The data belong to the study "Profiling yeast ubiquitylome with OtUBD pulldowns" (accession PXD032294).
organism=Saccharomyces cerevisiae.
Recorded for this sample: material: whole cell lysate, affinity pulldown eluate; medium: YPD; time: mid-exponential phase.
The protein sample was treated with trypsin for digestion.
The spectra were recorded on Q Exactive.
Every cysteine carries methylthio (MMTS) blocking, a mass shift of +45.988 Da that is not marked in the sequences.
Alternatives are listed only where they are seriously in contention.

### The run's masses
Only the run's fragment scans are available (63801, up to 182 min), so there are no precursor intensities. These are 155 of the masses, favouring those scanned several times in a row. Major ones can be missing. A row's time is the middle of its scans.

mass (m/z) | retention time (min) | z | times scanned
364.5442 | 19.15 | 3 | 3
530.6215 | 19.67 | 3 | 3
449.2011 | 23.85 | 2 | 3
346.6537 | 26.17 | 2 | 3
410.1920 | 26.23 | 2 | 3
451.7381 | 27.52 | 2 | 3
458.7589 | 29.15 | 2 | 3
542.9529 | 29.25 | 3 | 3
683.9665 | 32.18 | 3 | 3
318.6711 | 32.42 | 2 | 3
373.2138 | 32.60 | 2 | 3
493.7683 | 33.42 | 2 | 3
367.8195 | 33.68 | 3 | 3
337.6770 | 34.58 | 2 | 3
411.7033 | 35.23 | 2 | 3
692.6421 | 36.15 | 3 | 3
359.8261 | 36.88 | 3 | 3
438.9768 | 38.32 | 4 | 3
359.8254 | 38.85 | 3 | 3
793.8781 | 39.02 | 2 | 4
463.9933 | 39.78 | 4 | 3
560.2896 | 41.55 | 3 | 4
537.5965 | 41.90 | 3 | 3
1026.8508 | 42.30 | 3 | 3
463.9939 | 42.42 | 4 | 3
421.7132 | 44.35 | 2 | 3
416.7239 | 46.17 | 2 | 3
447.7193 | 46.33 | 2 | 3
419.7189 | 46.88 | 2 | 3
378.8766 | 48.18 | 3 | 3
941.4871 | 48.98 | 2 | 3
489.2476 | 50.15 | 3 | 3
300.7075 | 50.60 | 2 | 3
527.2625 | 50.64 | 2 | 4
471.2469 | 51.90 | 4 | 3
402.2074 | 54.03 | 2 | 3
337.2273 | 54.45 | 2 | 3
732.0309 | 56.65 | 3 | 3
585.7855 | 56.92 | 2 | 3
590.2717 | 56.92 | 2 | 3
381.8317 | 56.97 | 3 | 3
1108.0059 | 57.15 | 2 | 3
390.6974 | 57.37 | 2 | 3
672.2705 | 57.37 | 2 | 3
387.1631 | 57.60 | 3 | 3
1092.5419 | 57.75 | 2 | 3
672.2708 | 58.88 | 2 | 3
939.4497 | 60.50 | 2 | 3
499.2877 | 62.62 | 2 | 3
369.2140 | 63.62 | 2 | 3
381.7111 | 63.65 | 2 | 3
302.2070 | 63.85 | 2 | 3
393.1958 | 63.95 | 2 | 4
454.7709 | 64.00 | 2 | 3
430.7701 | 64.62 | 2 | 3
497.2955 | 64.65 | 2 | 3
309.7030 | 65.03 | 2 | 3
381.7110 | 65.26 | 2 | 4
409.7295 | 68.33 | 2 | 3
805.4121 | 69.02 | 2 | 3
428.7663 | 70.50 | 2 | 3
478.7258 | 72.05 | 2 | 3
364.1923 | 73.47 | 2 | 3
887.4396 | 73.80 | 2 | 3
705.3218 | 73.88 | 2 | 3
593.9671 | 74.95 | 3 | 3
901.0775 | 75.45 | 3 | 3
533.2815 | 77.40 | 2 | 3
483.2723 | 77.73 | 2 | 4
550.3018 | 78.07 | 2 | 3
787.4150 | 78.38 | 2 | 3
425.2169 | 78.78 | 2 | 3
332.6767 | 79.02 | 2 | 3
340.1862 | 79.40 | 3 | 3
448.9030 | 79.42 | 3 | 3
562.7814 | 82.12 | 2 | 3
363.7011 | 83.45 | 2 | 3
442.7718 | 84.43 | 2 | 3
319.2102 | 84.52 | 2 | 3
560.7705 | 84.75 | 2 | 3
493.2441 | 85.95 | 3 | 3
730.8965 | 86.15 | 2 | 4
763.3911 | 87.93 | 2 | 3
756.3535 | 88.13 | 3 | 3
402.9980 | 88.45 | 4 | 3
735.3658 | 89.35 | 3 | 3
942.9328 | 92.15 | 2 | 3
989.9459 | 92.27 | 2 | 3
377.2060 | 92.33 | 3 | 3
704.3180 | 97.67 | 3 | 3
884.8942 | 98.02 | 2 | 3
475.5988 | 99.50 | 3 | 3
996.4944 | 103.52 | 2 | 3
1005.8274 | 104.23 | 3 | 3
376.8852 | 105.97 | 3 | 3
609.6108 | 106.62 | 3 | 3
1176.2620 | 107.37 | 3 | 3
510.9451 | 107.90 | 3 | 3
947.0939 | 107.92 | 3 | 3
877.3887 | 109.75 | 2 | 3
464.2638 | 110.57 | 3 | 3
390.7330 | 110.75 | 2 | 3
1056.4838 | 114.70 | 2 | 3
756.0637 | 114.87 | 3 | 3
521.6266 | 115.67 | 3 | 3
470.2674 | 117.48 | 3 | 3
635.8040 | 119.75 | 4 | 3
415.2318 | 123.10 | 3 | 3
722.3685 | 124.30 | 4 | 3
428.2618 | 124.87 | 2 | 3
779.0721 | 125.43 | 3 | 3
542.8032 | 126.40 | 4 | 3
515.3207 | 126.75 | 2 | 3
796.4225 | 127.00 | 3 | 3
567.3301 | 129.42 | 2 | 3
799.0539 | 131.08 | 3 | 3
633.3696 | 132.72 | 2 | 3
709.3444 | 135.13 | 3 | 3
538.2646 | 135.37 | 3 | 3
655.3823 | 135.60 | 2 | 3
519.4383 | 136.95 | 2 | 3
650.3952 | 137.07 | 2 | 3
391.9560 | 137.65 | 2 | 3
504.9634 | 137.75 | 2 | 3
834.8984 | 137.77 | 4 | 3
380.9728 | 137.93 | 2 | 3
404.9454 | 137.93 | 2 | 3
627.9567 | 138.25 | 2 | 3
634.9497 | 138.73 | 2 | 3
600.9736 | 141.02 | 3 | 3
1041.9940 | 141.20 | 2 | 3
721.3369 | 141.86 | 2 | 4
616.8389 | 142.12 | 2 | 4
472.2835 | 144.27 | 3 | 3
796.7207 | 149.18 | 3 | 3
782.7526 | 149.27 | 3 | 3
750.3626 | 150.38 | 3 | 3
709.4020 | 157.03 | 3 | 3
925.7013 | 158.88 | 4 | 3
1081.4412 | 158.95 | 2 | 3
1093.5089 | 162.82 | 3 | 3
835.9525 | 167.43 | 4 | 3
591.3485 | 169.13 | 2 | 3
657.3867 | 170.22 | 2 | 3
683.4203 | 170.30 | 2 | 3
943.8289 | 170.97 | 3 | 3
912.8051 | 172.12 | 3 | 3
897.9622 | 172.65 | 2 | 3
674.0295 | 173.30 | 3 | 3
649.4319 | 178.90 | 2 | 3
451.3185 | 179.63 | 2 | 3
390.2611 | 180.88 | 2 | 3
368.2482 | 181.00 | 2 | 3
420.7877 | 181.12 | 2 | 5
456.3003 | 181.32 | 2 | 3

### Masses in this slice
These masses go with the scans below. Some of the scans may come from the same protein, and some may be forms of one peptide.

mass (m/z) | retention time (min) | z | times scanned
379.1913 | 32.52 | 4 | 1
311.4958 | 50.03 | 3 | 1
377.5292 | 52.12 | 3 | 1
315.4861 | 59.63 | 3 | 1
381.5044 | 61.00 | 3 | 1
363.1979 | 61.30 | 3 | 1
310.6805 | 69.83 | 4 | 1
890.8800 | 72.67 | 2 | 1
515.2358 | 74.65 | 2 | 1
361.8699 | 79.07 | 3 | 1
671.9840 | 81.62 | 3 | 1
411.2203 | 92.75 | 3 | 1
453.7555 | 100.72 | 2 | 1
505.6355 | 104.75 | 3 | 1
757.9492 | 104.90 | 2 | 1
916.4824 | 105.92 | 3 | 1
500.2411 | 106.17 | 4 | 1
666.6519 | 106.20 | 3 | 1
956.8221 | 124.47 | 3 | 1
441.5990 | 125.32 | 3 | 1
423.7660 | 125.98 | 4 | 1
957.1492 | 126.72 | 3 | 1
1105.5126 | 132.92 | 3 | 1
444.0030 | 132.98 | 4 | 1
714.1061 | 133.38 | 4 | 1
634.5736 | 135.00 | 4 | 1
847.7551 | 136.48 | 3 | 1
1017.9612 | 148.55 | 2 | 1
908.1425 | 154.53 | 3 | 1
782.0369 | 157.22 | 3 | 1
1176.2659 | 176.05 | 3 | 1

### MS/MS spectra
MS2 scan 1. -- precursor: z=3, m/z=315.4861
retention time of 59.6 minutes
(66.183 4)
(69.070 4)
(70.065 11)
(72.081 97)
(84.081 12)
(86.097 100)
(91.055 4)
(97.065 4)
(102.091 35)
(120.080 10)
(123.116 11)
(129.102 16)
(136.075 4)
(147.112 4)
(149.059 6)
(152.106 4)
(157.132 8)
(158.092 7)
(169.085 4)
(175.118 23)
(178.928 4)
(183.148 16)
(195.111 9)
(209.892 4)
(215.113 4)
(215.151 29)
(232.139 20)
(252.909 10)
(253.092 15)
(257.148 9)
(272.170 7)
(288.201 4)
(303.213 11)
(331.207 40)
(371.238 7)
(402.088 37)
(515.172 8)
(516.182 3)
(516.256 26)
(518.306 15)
Fragment annotation:
  175.118 y1 +R
  232.139 y2 +G
  331.207 y3 +V
  253.092 b2 +DH
  402.088 b3 +C
  515.172 b4 +I
  158.092 y1-NH3
  215.113 y2-NH3
  72.081 immonium V
  86.097 immonium L/I
Top hit: DHCIVVGR, very high
Source protein: rRNA 2'-O-methyltransferase fibrillarin (NOP1, P15646)

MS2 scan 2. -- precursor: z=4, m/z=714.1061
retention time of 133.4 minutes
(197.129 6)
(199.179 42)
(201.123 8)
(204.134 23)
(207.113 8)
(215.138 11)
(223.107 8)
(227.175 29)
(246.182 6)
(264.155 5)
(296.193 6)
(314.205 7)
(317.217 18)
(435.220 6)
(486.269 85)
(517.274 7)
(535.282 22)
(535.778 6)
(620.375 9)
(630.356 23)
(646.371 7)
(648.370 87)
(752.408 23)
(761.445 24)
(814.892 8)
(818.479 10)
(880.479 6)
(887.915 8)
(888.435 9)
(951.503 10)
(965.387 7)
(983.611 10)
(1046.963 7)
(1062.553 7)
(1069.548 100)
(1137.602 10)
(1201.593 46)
Fragment annotation:
  204.134 y2 +GK
  317.217 y3 +L
  646.371 y6 +ESL
  1069.548 y10
  887.915 y15++
  1046.963 y19++
  535.282 b5
  648.370 b6 +L
  761.445 b7 +I
  818.479 b8 +G
  1201.593 y22-H2O++
  517.274 b5-H2O
  630.356 b6-H2O
  1062.553 b11-NH3
  620.375 a6
  197.129 int. TL-H2O
  199.179 int. LI-CO
  201.123 int. SL
  215.138 int. TL
  227.175 int. LI
  296.193 int. SLL-H2O
  314.205 int. SLL
Top hit: KASFTLIGSSSFEEYHPPNDESLLGK, high
Source protein: Dolichyl-diphosphooligosaccharide--protein glycosyltransferase subunit 1 (OST1, P41543)

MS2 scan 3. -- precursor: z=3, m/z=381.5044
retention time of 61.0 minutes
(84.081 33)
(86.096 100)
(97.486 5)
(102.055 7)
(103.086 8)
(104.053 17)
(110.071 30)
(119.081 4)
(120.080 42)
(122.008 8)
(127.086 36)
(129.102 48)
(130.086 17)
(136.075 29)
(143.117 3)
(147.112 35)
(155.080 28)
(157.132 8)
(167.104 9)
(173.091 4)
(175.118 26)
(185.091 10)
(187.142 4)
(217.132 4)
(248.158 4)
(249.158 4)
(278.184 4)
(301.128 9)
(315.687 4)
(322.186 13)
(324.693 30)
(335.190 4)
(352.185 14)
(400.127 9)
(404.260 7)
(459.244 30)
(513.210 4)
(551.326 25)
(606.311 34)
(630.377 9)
Fragment annotation:
  147.112 y1 +K
  248.158 y2 +T
  335.190 y3 +S
  301.128 b2 +HY
  129.102 y1-H2O
  130.086 y1-NH3
  84.081 immonium K-NH3
  86.096 immonium L/I
  110.071 immonium H
  136.075 immonium Y
Top hit: HYSLCSASTK, high
Source protein: Flavohemoprotein (YHB1, P39676)

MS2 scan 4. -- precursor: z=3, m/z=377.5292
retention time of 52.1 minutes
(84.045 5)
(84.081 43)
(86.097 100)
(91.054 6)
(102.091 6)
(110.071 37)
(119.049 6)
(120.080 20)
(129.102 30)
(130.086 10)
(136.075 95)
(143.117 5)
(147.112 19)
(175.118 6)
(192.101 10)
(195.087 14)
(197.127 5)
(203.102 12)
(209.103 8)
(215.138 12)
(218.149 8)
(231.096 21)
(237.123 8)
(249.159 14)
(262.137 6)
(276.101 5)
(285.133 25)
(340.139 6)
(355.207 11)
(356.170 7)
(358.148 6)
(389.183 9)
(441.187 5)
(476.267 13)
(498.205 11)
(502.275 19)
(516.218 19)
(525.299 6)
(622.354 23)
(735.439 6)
Fragment annotation:
  147.112 y1 +K
  218.149 y2 +A
  355.207 y3 +H
  502.275 y4 +F
  195.087 b2 +HG
  358.148 b3 +Y
  516.218 b5 +TG
  129.102 y1-H2O
  130.086 y1-NH3
  340.139 b3-H2O
  441.187 b4-H2O
  498.205 b5-H2O
  209.103 int. HA
  285.133 int. FH
  356.170 int. FHA
  84.081 immonium K-NH3
  86.097 immonium L/I
  110.071 immonium H
  120.080 immonium F
  136.075 immonium Y
Top hit: HGYTGIFHAK, very high
Source protein: CCR4-Not complex 3'-5'-exoribonuclease subunit Ccr4 (CCR4, P31384)

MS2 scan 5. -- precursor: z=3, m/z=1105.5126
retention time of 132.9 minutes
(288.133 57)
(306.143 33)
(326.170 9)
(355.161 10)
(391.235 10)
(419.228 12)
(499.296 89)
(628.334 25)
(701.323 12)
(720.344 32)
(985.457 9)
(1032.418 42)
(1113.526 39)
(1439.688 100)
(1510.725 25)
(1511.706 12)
Fragment annotation:
  499.296 y4
  628.334 y5 +E
  985.457 y8 +NNE
  1113.526 y9 +Q
  1439.688 y12 +PTQ
  720.344 y12++
  1510.725 y13 +A
  306.143 b3 +ASF
  419.228 b4 +I
  288.133 b3-H2O
  391.235 a4
  326.170 int. PLD
  355.161 int. PQE
  701.323 int. PLDNFN
Top hit: ASFIPLDNFNSEDPQEAPTQQNNEEPNLR, high
Source protein: Vacuolar amino acid transporter 5 (AVT5, P38176)

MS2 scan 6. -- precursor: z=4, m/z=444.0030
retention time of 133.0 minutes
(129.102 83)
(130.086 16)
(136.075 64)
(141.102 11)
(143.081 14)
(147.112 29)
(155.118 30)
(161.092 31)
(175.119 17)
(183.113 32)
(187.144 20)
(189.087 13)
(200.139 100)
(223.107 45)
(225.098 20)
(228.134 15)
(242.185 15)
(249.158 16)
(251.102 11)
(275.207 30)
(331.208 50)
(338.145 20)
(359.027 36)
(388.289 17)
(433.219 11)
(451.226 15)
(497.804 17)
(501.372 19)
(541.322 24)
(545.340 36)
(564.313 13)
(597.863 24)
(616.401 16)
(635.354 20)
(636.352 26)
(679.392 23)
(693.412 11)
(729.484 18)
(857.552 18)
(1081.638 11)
Fragment annotation:
  147.112 y1 +K
  275.207 y2 +K
  388.289 y3 +L
  501.372 y4 +L
  616.401 y5 +D
  729.484 y6 +I
  857.552 y7 +Q
  497.804 y8++ +H
  1081.638 y9 +S
  541.322 y9++
  597.863 y10++ +L
  679.392 y11++ +Y
  228.134 b2 +NL
  129.102 y1-H2O
  130.086 y1-NH3
  200.139 a2
  161.092 int. TS-CO
  189.087 int. TS
  223.107 int. SY-CO
  225.098 int. SH
  242.185 int. LK
  251.102 int. SY
  136.075 immonium Y
Top hit: NLTSYLSHQIDLLKK, very high
Source protein: Translation initiation factor eIF2B subunit delta (GCD2, P12754)

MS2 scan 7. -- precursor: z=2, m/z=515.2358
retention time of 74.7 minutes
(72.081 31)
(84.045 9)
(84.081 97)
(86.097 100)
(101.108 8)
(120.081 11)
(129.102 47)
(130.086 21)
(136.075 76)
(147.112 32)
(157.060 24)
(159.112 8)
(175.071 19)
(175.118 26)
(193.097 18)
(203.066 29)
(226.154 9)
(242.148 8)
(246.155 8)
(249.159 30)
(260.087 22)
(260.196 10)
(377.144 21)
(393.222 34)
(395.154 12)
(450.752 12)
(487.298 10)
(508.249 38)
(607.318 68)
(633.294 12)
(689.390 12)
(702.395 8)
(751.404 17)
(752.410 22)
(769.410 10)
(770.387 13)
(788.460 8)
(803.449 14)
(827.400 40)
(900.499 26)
Fragment annotation:
  175.118 y1 +R
  246.155 y2 +A
  393.222 y3 +F
  508.249 y4 +D
  607.318 y5 +V
  770.387 y6 +Y
  827.400 y7 +G
  203.066 b2 +SD
  260.087 b3 +G
  175.071 a2
  72.081 immonium V
  120.081 immonium F
  136.075 immonium Y
Top hit: SDGYVDFAR, very high
Source protein: ER-retained PMA1-suppressing protein 1 (EPS1, P40557)

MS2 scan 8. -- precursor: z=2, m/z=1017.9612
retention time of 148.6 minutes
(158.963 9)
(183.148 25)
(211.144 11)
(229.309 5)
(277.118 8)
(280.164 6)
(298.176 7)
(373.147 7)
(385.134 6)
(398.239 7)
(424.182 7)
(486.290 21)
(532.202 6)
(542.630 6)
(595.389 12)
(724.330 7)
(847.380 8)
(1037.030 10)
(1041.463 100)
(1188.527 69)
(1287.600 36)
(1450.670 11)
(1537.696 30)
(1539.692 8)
Fragment annotation:
  724.330 y6
  1041.463 y9 +PGY
  1188.527 y10 +F
  1287.600 y11 +V
  1450.670 y12 +Y
  1537.696 y13 +S
  385.134 b4
  847.380 b8
  183.148 int. PI-CO
  211.144 int. PI
  280.164 int. PIS-H2O
  298.176 int. PIS
Top hit: DGDPISYVFPGYSTTEMR, high
Source protein: ER-retained PMA1-suppressing protein 1 (EPS1, P40557)

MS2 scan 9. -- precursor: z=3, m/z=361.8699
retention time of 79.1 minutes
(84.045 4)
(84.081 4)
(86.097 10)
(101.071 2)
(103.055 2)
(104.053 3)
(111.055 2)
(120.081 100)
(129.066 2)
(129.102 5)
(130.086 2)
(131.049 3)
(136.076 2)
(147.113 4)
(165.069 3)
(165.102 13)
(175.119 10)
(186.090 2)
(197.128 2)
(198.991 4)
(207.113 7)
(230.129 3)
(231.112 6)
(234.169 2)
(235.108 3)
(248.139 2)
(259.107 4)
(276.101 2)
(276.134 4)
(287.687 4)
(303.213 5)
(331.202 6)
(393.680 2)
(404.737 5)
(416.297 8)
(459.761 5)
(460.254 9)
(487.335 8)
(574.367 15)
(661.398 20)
Fragment annotation:
  175.119 y1 +R
  303.213 y2 +K
  416.297 y3 +L
  487.335 y4 +A
  574.367 y5 +S
  287.687 y5++
  661.398 y6 +S
  331.202 y6++
  404.737 y7++ +F
  276.134 b2 +FQ
  459.761 y8-H2O++
  460.254 y8-NH3++
  259.107 b2-NH3
  248.139 a2
  207.113 int. FS-CO
  235.108 int. FS
  84.045 immonium Q-NH3
  84.081 immonium K-NH3
  86.097 immonium L/I
  101.071 immonium Q
  120.081 immonium F
Top hit: FQFSSALKR, very high
Source protein: Endoplasmic reticulum transmembrane helix translocase (SPF1, P39986)

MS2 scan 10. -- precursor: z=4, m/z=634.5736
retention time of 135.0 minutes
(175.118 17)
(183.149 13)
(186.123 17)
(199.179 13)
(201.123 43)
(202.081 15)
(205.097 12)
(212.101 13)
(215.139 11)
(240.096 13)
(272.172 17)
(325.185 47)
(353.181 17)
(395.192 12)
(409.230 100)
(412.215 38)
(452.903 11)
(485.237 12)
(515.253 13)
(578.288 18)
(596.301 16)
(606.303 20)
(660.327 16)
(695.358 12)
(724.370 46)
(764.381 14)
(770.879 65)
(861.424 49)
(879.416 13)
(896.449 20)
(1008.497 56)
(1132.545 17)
Fragment annotation:
  175.118 y1 +R
  272.172 y2 +P
  409.230 y3 +H
  724.370 y6 +TVD
  861.424 y7 +H
  1008.497 y8 +F
  770.879 y13++
  212.101 b2 +NP
  325.185 b3 +I
  412.215 b4 +S
  596.301 b6 +PS
  896.449 b9 +VSN
  1132.545 b21++
  606.303 y5-NH3
  660.327 y11-NH3++
  395.192 b4-NH3
  578.288 b6-H2O
  764.381 b8-H2O
  879.416 b9-NH3
  201.123 int. IS
  202.081 int. SN
  205.097 int. GF
  485.237 int. PSVSN
Top hit: NPISPSVSNVGFQSIFHTVDHPR, high; else PNISPSVSNVGFQSIFHTVDHPR, very low
The order of two neighbouring residues is in doubt.
Source protein: Target of rapamycin complex 2 subunit BIT61 (BIT61, P47041)

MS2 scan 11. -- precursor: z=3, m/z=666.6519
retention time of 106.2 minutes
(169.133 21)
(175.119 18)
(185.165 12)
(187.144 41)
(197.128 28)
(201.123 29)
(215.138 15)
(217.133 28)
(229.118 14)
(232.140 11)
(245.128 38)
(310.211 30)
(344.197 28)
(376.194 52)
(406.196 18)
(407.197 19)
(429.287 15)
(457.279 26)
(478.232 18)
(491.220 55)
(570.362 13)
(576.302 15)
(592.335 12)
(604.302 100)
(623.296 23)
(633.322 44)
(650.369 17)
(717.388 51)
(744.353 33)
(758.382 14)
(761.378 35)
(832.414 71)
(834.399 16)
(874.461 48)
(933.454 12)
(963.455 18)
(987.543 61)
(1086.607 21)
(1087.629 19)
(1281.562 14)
Fragment annotation:
  175.119 y1 +R
  376.194 y3 +SN
  491.220 y4 +D
  604.302 y5 +L
  717.388 y6 +I
  832.414 y7 +D
  963.455 y8 +M
  758.382 b6
  1281.562 b10
Top hit: TKHDLYYNMDILDSNR, very high
Source protein: DNA damage-inducible protein 1 (DDI1, P40087)
Likely also present: FPVLIQGPTSSGK, 2+, precursor 665.87. Ions: b2 245.128, b3 344.197, b4 457.279, b5 570.362, y6 576.302, y7 633.322, y8 761.378, y9 874.461, y10 987.543, y11 1086.607

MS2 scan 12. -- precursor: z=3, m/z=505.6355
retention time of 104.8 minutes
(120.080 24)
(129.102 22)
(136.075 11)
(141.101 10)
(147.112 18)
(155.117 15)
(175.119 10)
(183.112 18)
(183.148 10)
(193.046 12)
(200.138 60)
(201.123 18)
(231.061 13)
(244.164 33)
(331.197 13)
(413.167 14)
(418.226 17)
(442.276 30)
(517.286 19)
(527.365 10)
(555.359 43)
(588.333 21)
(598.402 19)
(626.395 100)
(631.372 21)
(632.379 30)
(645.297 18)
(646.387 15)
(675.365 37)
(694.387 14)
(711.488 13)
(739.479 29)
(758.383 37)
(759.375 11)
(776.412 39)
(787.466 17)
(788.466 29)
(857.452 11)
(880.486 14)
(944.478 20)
Fragment annotation:
  147.112 y1 +K
  244.164 y2 +P
  331.197 y3 +S
  418.226 y4 +S
  588.333 y6 +AV
  675.365 y7 +S
  776.412 y8 +T
  442.276 b4
  555.359 b5 +L
  626.395 b6 +A
  739.479 b7 +L
  129.102 y1-H2O
  527.365 a5
  598.402 a6
  711.488 a7
Top hit: RATILALTSAVSSPK, very high
Source protein: Translation initiation factor eIF2B subunit delta (GCD2, P12754)

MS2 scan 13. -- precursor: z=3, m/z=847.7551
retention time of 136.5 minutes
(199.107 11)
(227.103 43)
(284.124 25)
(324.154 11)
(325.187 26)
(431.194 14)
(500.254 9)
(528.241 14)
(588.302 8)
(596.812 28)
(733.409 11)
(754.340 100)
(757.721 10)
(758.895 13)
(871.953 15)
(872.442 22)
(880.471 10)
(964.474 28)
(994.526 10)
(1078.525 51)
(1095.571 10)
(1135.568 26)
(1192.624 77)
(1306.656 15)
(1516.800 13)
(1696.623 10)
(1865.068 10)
Fragment annotation:
  733.409 y6
  880.471 y7 +F
  994.526 y8 +N
  1095.571 y9 +T
  1192.624 y10 +P
  596.812 y10++
  1306.656 y11 +N
  1516.800 y13 +PL
  758.895 y13++
  871.953 y15++ +PE
  1135.568 y20++
  1078.525 y9-NH3
  588.302 y10-NH3++
  199.107 int. PT
  227.103 int. EP
  284.124 int. PEG
  324.154 int. EPP
  325.187 int. PLN
  431.194 int. PEGF
Top hit: AAEPPEGFPEPLNPTNFKEELSK, high
Source protein: ER-retained PMA1-suppressing protein 1 (EPS1, P40557)

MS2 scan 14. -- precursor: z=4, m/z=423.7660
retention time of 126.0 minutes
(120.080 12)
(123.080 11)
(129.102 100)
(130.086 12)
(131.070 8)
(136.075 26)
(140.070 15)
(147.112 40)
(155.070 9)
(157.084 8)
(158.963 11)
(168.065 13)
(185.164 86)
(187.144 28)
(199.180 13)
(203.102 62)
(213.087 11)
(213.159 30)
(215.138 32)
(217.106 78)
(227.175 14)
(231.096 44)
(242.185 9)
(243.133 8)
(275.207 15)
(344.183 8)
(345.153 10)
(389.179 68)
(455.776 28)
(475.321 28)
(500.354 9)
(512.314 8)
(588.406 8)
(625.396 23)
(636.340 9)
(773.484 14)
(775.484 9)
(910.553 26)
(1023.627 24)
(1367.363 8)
Fragment annotation:
  147.112 y1 +K
  275.207 y2 +K
  475.321 y4 +SL
  588.406 y5 +I
  773.484 y7 +NA
  455.776 y8++ +H
  1023.627 y9 +L
  512.314 y9++
  625.396 y11++ +LL
  213.159 b2 +VL
  129.102 y1-H2O
  130.086 y1-NH3
  185.164 a2
  344.183 int. LTE
Top hit: VLTELLLHNAISLKK, very high
Source protein: Translation initiation factor eIF2B subunit delta (GCD2, P12754)

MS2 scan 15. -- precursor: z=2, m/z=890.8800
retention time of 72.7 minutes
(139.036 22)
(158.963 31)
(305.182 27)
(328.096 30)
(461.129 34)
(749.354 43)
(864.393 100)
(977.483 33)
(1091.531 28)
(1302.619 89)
Fragment annotation:
  305.182 y3 +SAK
  749.354 y7
  864.393 y8 +D
  977.483 y9 +L
  1091.531 y10 +N
  1302.619 y12 +PN
  461.129 b4-H2O
Top hit: ESM(+15.99)DPNNLDTDLDSAK, high
Source protein: ER-retained PMA1-suppressing protein 1 (EPS1, P40557)

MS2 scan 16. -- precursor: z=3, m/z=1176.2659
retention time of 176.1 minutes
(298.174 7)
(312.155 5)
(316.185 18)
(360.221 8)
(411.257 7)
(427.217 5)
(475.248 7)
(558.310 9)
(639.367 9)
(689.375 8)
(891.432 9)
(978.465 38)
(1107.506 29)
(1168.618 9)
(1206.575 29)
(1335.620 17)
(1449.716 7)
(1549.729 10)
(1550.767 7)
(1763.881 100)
Fragment annotation: nothing assigned
Top hit: unassigned

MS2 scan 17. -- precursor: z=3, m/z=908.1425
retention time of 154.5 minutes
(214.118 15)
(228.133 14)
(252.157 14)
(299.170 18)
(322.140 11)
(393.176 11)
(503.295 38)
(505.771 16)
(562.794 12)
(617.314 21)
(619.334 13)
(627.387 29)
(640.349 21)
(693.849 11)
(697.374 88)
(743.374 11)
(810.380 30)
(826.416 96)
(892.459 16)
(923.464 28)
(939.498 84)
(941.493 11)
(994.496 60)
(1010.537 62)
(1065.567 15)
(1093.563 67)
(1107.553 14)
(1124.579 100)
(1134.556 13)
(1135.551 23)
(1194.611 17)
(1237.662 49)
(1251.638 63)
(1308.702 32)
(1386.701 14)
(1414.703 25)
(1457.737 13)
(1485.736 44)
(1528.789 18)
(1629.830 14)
Fragment annotation:
  503.295 y4
  640.349 y5 +H
  697.374 y6 +G
  826.416 y7 +E
  939.498 y8 +L
  1010.537 y9 +A
  505.771 y9++
  1124.579 y10 +N
  562.794 y10++
  1237.662 y11 +L
  619.334 y11++
  1308.702 y12 +A
  1528.789 y14 +GY
  1629.830 y15 +T
  810.380 b6
  923.464 b7 +I
  994.496 b8 +A
  1093.563 b9 +V
  1194.611 b10 +T
  1251.638 b11 +G
  1414.703 b12 +Y
  1485.736 b13 +A
  743.374 b13++
  892.459 b16++ +LNA
  1107.553 y10-NH3
  617.314 b11-H2O++
  1065.567 a9
  1386.701 a12
  1457.737 a13
  228.133 int. LN
  299.170 int. ALN
  322.140 int. TGY
  393.176 int. TGYA
Top hit: LFDRYDIAVTGYALNALEGHSQLR, high
Source protein: Endoplasmic reticulum transmembrane helix translocase (SPF1, P39986)

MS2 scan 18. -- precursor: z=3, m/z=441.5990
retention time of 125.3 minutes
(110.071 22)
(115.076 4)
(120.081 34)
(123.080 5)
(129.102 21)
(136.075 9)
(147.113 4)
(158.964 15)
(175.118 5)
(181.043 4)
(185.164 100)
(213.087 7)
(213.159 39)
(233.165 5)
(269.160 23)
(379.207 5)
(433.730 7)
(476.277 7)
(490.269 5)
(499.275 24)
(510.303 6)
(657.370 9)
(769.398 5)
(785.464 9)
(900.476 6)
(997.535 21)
Fragment annotation:
  269.160 y2 +HI
  510.303 y4 +IQ
  657.370 y5 +F
  785.464 y6 +K
  997.535 y8 +PD
  499.275 y8++
  213.159 b2 +IV
  379.207 y3-H2O
  490.269 y8-H2O++
  185.164 a2
  213.087 int. PD
  110.071 immonium H
  120.081 immonium F
Top hit: IVIPDKFIQHI, very high
Source protein: ERAD-associated E3 ubiquitin-protein ligase HRD1 (HRD1, Q08109)

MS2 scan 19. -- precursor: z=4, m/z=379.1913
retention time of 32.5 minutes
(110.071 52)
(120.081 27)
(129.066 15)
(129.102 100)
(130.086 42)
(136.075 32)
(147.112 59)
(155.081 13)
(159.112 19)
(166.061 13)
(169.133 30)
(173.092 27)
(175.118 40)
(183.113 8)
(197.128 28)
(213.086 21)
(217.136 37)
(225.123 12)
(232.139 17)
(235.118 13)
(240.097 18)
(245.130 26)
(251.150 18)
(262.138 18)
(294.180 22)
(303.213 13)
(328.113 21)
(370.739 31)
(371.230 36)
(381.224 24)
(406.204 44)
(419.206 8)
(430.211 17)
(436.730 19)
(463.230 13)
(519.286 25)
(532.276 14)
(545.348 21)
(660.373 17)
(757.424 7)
Fragment annotation:
  175.118 y1 +R
  303.213 y2 +K
  545.348 y4 +NK
  660.373 y5 +D
  757.424 y6 +P
  436.730 y7++ +D
  245.130 b2 +LM
  430.211 b4 +AN
  217.136 a2
Top hit: LMANPDDPDNKKR, very high
Source protein: DNA damage-inducible protein 1 (DDI1, P40087)

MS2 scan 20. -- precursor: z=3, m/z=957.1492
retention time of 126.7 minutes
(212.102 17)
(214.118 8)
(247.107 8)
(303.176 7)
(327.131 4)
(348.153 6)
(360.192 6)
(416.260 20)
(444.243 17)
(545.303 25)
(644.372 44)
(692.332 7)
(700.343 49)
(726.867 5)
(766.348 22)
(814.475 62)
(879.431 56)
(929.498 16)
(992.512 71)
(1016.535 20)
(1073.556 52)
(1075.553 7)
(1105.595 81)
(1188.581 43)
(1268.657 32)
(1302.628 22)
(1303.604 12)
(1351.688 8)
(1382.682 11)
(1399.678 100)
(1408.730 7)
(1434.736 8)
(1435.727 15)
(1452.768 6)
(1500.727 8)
Fragment annotation:
  303.176 y2 +QR
  416.260 y3 +I
  545.303 y4 +E
  644.372 y5 +V
  814.475 y7 +GI
  929.498 y8 +D
  1016.535 y9 +S
  1073.556 y10 +G
  1188.581 y11 +N(+0.98)
  1302.628 y12 +N
  1399.678 y13 +P
  700.343 y13++
  1500.727 y14 +T
  214.118 b2 +NV
  766.348 b7
  879.431 b8 +I
  992.512 b9 +L
  1105.595 b10 +I
  1268.657 b11 +Y
  1351.688 b12-H2O
  726.867 b13-H2O++
  212.102 int. PN
  327.131 int. PNN(+0.98)
Top hit: NVNEATHILIYTTPNN(+0.98)GSDGIVEIQR, very high
Source protein: Endoplasmic reticulum transmembrane helix translocase (SPF1, P39986)

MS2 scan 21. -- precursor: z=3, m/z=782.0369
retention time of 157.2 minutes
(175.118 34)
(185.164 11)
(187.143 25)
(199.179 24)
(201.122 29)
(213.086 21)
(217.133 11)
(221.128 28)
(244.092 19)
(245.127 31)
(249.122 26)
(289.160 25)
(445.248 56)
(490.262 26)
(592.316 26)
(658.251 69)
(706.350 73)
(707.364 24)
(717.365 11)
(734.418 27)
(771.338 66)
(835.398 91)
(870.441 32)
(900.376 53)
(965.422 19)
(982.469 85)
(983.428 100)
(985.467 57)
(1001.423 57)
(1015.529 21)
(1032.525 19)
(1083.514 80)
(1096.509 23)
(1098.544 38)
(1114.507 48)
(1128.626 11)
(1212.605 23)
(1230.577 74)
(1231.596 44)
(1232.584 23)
Fragment annotation:
  175.118 y1 +R
  289.160 y2 +N
  445.248 y4 +GV
  592.316 y5 +F
  706.350 y6 +N
  835.398 y7 +E
  982.469 y8 +F
  1083.514 y9 +T
  1230.577 y10 +F
  658.251 b5
  771.338 b6 +I
  900.376 b7 +E
  1001.423 b8 +T
  1114.507 b9 +L
  1096.509 b9-H2O
  221.128 int. FT-CO
  244.092 int. NE
  249.122 int. FT
Top hit: HYNNEIETLFTFENFGVNR, very high
Source protein: Protein LOT5 (LOT5, P34234)

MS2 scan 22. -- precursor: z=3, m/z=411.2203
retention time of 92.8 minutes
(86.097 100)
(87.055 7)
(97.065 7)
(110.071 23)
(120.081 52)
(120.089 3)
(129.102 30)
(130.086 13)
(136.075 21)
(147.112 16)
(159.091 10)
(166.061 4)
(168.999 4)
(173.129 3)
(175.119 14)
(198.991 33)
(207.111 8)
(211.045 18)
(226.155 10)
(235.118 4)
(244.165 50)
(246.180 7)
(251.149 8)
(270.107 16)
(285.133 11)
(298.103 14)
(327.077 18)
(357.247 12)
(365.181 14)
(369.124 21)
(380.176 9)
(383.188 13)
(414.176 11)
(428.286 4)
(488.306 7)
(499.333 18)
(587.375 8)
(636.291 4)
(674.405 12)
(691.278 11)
Fragment annotation:
  147.112 y1 +K
  244.165 y2 +P
  357.247 y3 +L
  428.286 y4 +A
  285.133 b2 +FH
  414.176 b3 +E
  691.278 b5 +YN
  129.102 y1-H2O
  130.086 y1-NH3
  226.155 y2-H2O
  86.097 immonium L/I
  87.055 immonium N
  110.071 immonium H
  120.081 immonium F
  136.075 immonium Y
Top hit: FHEYNLALPK, very high
Source protein: Vacuolar basic amino acid transporter 1 (VBA1, Q04301)

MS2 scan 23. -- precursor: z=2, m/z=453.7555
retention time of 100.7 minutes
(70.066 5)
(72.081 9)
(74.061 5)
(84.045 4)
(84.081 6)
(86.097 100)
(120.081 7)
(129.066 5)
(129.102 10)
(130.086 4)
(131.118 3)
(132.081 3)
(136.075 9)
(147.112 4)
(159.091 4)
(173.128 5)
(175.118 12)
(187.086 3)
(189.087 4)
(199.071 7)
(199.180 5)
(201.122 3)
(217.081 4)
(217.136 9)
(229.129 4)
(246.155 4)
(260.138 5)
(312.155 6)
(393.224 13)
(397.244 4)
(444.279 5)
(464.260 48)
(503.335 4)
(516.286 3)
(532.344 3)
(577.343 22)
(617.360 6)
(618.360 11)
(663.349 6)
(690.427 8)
Fragment annotation:
  175.118 y1 +R
  246.155 y2 +A
  393.224 y3 +F
  464.260 y4 +A
  577.343 y5 +I
  690.427 y6 +L
  217.081 b2 +ES
  229.129 y2-NH3
  199.071 b2-H2O
  312.155 b3-H2O
  189.087 a2
  173.128 int. SL-CO
  201.122 int. SL
  84.045 immonium E-H2O
  86.097 immonium L/I
  120.081 immonium F
Top hit: ESLIAFAR, very high
Source protein: ER-retained PMA1-suppressing protein 1 (EPS1, P40557)

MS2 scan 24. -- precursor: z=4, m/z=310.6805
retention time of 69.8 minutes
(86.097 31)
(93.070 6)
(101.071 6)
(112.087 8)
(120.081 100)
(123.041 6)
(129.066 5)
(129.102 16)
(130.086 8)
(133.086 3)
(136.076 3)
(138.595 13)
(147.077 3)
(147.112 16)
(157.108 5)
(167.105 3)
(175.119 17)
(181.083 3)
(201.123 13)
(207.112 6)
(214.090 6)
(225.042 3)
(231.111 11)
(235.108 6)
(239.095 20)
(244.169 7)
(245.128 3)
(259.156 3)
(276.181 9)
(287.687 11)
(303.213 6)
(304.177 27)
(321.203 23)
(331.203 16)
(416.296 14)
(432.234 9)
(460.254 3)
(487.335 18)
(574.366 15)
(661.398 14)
Compared with scan 9, this peptide measures about 156.11 Da heavier. Shared peaks include scan 9's y1, y2, y3, y4, y5, y5++, y6 and y6++. Shifted by that mass: scan 9's b2 to 432.234 (b3 here).
Fragment annotation:
  175.119 y1 +R
  303.213 y2 +K
  416.296 y3 +L
  487.335 y4 +A
  244.169 y4++
  574.366 y5 +S
  287.687 y5++
  661.398 y6 +S
  331.203 y6++
  304.177 b2 +RF
  432.234 b3 +Q
  157.108 y1-H2O
  460.254 y8-NH3++
  276.181 a2
  207.112 int. FS-CO
  235.108 int. FS
  86.097 immonium L/I
  101.071 immonium Q
  112.087 immonium R-NH3
  120.081 immonium F
Top hit: RFQFSSALKR, very high
Source protein: Endoplasmic reticulum transmembrane helix translocase (SPF1, P39986)

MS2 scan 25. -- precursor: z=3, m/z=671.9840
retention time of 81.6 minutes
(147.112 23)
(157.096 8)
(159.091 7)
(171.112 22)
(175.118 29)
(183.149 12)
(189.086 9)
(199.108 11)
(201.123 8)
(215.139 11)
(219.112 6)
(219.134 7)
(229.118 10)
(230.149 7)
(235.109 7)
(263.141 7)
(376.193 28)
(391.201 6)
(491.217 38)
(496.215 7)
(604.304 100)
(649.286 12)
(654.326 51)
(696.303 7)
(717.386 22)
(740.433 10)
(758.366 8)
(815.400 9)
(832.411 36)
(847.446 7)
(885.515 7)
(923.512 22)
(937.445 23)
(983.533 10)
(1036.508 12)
Relative to scan 11, this peptide measures about 16.00 Da heavier. Recurring here: scan 11's y1, y3, y4, y5, y6 and y7.
Fragment annotation:
  175.118 y1 +R
  376.193 y3 +SN
  491.217 y4 +D
  604.304 y5 +L
  717.386 y6 +I
  832.411 y7 +D
  230.149 b2 +TK
  201.123 int. DL-CO
  229.118 int. DL
Top hit: TKHDLYYNM(+15.99)DILDSNR, high
Source protein: DNA damage-inducible protein 1 (DDI1, P40087)

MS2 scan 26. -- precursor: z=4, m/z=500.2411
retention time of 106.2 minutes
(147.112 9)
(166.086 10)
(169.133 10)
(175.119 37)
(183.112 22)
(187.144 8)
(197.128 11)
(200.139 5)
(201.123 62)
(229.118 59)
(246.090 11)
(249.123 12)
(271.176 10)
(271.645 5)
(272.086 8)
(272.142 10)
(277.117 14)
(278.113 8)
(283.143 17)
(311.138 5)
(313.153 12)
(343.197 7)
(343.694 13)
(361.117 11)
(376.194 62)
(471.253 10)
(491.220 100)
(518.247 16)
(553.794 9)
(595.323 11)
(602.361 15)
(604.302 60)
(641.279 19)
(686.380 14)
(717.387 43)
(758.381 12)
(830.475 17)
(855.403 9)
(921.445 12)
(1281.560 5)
The same neutral mass as scan 11, at another charge and at about the same time. The peaks in common include that scan's b6, b10, y1, y3, y4, y5 and y6.
Fragment annotation:
  175.119 y1 +R
  376.194 y3 +SN
  491.220 y4 +D
  604.302 y5 +L
  717.387 y6 +I
  595.323 b5
  758.381 b6 +Y
  921.445 b7 +Y
  518.247 b8++ +N
  1281.560 b10 +MD
  641.279 b10++
  855.403 b14++
  201.123 int. DL-CO
  229.118 int. DL
  246.090 int. NM
  278.113 int. YN
  361.117 int. NMD
Top hit: TKHDLYYNMDILDSNR, very high
Source protein: DNA damage-inducible protein 1 (DDI1, P40087)

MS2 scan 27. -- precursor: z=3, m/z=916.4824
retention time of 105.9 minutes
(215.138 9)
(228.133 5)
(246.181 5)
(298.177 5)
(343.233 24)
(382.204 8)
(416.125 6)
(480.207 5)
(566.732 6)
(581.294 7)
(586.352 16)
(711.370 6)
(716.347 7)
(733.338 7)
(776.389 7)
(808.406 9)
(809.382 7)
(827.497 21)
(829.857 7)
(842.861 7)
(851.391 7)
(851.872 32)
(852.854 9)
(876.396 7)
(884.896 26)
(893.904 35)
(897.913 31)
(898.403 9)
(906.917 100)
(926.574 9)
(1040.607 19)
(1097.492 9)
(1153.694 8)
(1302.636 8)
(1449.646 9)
Fragment annotation:
  246.181 y2 +VK
  343.233 y3 +P
  586.352 y6 +ATA
  827.497 y8 +QL
  926.574 y9 +V
  1040.607 y10 +N
  1153.694 y11 +L
  776.389 b7
  1302.636 b12
Top hit: TSTTTQRPVNSEQYLNVQLATAPVK at M+1, moderate; else TSTTTQRPVNSEQ(+0.98)YLNVQLATAPVK, very low
A deamidated peptide is hard to tell from a heavier isotope of the unmodified one.
Source protein: Target of rapamycin complex 2 subunit BIT61 (BIT61, P47041)

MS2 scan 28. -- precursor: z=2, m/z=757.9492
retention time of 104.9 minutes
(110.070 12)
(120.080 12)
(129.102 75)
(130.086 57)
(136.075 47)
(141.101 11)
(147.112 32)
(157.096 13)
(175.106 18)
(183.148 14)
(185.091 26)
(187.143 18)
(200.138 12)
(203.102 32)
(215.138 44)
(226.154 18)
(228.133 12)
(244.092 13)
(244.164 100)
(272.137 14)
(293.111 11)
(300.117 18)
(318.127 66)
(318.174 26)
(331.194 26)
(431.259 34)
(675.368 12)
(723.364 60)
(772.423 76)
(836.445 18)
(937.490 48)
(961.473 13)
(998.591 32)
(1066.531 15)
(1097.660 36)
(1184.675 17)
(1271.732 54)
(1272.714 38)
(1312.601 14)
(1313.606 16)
Same neutral mass as scan 12, in a different charge state and at about the same time. Recurring here: scan 12's y1, y2, y3 and y7.
Fragment annotation:
  147.112 y1 +K
  244.164 y2 +P
  331.194 y3 +S
  675.368 y7
  998.591 b10
  1097.660 b11 +V
  1184.675 b12 +S
  1271.732 b13 +S
  129.102 y1-H2O
  130.086 y1-NH3
  226.154 y2-H2O
Top hit: RATILALTSAVSSPK, high
Source protein: Translation initiation factor eIF2B subunit delta (GCD2, P12754)

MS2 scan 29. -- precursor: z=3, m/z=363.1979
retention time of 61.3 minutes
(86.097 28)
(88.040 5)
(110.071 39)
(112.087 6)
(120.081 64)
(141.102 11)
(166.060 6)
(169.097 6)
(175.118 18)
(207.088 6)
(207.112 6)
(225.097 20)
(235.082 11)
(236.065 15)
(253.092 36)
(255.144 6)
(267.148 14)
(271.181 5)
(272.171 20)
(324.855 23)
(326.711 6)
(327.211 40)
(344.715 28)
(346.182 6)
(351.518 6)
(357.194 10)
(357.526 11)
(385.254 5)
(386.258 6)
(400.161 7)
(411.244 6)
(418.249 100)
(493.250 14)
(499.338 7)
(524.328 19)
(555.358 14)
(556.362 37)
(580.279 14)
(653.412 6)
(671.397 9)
Fragment annotation:
  175.118 y1 +R
  272.171 y2 +P
  271.181 y4++ +IR
  344.715 y5++ +F
  418.249 y6++ +F
  324.855 y7+++ +H
  253.092 b2 +DH
  400.161 b3 +F
  255.144 y2-NH3
  411.244 y3-NH3
  524.328 y4-NH3
  671.397 y5-NH3
  235.082 b2-H2O
  88.040 a1
  225.097 a2
  357.194 precursor-H2O+++
  86.097 immonium L/I
  110.071 immonium H
  112.087 immonium R-NH3
  120.081 immonium F
  357.526 precursor-H2O+++ isotope
Top hit: DHFFIRPR, very high
Source protein: Dolichyl-diphosphooligosaccharide--protein glycosyltransferase subunit 1 (OST1, P41543)

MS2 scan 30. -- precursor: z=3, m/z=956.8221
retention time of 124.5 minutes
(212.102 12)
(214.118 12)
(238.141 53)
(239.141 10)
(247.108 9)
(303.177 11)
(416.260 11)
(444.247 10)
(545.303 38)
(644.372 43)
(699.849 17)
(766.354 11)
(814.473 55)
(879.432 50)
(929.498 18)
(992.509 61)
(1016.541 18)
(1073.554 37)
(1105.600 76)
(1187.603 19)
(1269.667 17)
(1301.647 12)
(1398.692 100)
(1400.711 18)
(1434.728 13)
Compared with scan 20, this peptide measures about 0.98 Da lighter. The peaks in common include that scan's y2, y3, y4, y5, y7, y8, y9 and y10. Shifted by that mass, divided by the ion's charge: scan 20's y11 to 1187.603, y12 to 1301.647, y13 to 1398.692, y13++ to 699.849.
Fragment annotation:
  303.177 y2 +QR
  416.260 y3 +I
  545.303 y4 +E
  644.372 y5 +V
  814.473 y7 +GI
  929.498 y8 +D
  1016.541 y9 +S
  1073.554 y10 +G
  1187.603 y11 +N
  1301.647 y12 +N
  1398.692 y13 +P
  699.849 y13++
  214.118 b2 +NV
  766.354 b7
  879.432 b8 +I
  992.509 b9 +L
  1105.600 b10 +I
  1434.728 precursor++
  212.102 int. PN
Top hit: NVNEATHILIYTTPNNGSDGIVEIQR, very high
Source protein: Endoplasmic reticulum transmembrane helix translocase (SPF1, P39986)

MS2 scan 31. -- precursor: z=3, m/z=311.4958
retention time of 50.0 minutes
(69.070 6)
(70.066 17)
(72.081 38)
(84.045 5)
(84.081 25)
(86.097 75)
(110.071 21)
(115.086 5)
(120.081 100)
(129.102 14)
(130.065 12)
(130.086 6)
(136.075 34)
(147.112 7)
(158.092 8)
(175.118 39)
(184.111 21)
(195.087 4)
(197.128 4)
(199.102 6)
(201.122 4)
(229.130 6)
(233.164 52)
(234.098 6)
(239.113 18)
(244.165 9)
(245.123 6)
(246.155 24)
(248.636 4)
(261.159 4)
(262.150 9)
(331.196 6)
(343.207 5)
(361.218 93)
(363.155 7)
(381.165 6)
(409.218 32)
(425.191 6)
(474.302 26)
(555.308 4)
Fragment annotation:
  175.118 y1 +R
  246.155 y2 +A
  409.218 y3 +Y
  239.113 b2 +HT
  425.191 b3 +W
  158.092 y1-NH3
  229.130 y2-NH3
  72.081 immonium V
  110.071 immonium H
  136.075 immonium Y
Top hit: HTWVYAR, very high
Source protein: Endoplasmic reticulum transmembrane helix translocase (SPF1, P39986)

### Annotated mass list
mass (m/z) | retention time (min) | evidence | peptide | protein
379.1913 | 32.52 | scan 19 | LMANPDDPDNKKR | DDI1
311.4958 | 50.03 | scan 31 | HTWVYAR | SPF1
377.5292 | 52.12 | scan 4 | HGYTGIFHAK | CCR4
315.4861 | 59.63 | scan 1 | DHCIVVGR | NOP1
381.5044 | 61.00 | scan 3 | HYSLCSASTK | YHB1
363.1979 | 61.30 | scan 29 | DHFFIRPR | OST1
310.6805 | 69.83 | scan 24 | RFQFSSALKR | SPF1
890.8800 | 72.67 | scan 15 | ESM(+15.99)DPNNLDTDLDSAK | EPS1
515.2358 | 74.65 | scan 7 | SDGYVDFAR | EPS1
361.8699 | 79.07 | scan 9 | FQFSSALKR | SPF1
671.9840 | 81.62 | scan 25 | TKHDLYYNM(+15.99)DILDSNR | DDI1
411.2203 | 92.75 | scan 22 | FHEYNLALPK | VBA1
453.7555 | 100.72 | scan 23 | ESLIAFAR | EPS1
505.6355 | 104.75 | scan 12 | RATILALTSAVSSPK | GCD2
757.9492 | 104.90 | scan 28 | RATILALTSAVSSPK | GCD2
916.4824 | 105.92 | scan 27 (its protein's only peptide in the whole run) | TSTTTQRPVNSEQYLNVQLATAPVK at M+1 (uncertain) | BIT61 (rests on one peptide)
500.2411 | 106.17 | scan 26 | TKHDLYYNMDILDSNR | DDI1
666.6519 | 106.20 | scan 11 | TKHDLYYNMDILDSNR | DDI1
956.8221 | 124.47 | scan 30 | NVNEATHILIYTTPNNGSDGIVEIQR | SPF1
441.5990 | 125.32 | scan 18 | IVIPDKFIQHI | HRD1
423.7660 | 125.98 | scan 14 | VLTELLLHNAISLKK | GCD2
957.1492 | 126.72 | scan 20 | NVNEATHILIYTTPNN(+0.98)GSDGIVEIQR | SPF1
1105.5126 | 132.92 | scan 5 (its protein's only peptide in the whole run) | ASFIPLDNFNSEDPQEAPTQQNNEEPNLR | AVT5 (rests on one peptide)
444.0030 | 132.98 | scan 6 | NLTSYLSHQIDLLKK | GCD2
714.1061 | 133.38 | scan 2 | KASFTLIGSSSFEEYHPPNDESLLGK | OST1
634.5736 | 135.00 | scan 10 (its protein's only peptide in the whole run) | NPISPSVSNVGFQSIFHTVDHPR | BIT61 (rests on one peptide)
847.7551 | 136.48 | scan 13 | AAEPPEGFPEPLNPTNFKEELSK | EPS1
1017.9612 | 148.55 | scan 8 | DGDPISYVFPGYSTTEMR | EPS1
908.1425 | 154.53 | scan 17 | LFDRYDIAVTGYALNALEGHSQLR | SPF1
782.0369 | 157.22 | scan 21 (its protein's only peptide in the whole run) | HYNNEIETLFTFENFGVNR | LOT5 (rests on one peptide)
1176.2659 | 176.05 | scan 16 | not assigned | -

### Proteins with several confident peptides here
- Scans 2 and 29: 2 peptides of Dolichyl-diphosphooligosaccharide--protein glycosyltransferase subunit 1 (OST1, P41543). These scans cover residues 172-197 and 319-326 of its 476 residues.
- Scans 6, 12, 14 and 28: 3 peptides of Translation initiation factor eIF2B subunit delta (GCD2, P12754). These scans cover residues 119-133, 318-332 and 408-422 of its 651 residues.
- Scans 7, 8, 13, 15 and 23: 5 peptides of ER-retained PMA1-suppressing protein 1 (EPS1, P40557). These scans cover residues 26-48, 131-138, 140-155, 281-289 and 415-432 of its 701 residues.
- Scans 9, 17, 20, 24, 30 and 31: 5 peptides of Endoplasmic reticulum transmembrane helix translocase (SPF1, P39986). These scans cover residues 92-117, 579-588, 757-780 and 785-791 of its 1215 residues.
- Scans 10 and 27: 2 peptides of Target of rapamycin complex 2 subunit BIT61 (BIT61, P47041). These scans cover residues 12-36 and 68-90 of its 543 residues.
- Scans 11, 19, 25 and 26: 2 peptides of DNA damage-inducible protein 1 (DDI1, P40087). These scans cover residues 41-56 and 161-173 of its 428 residues.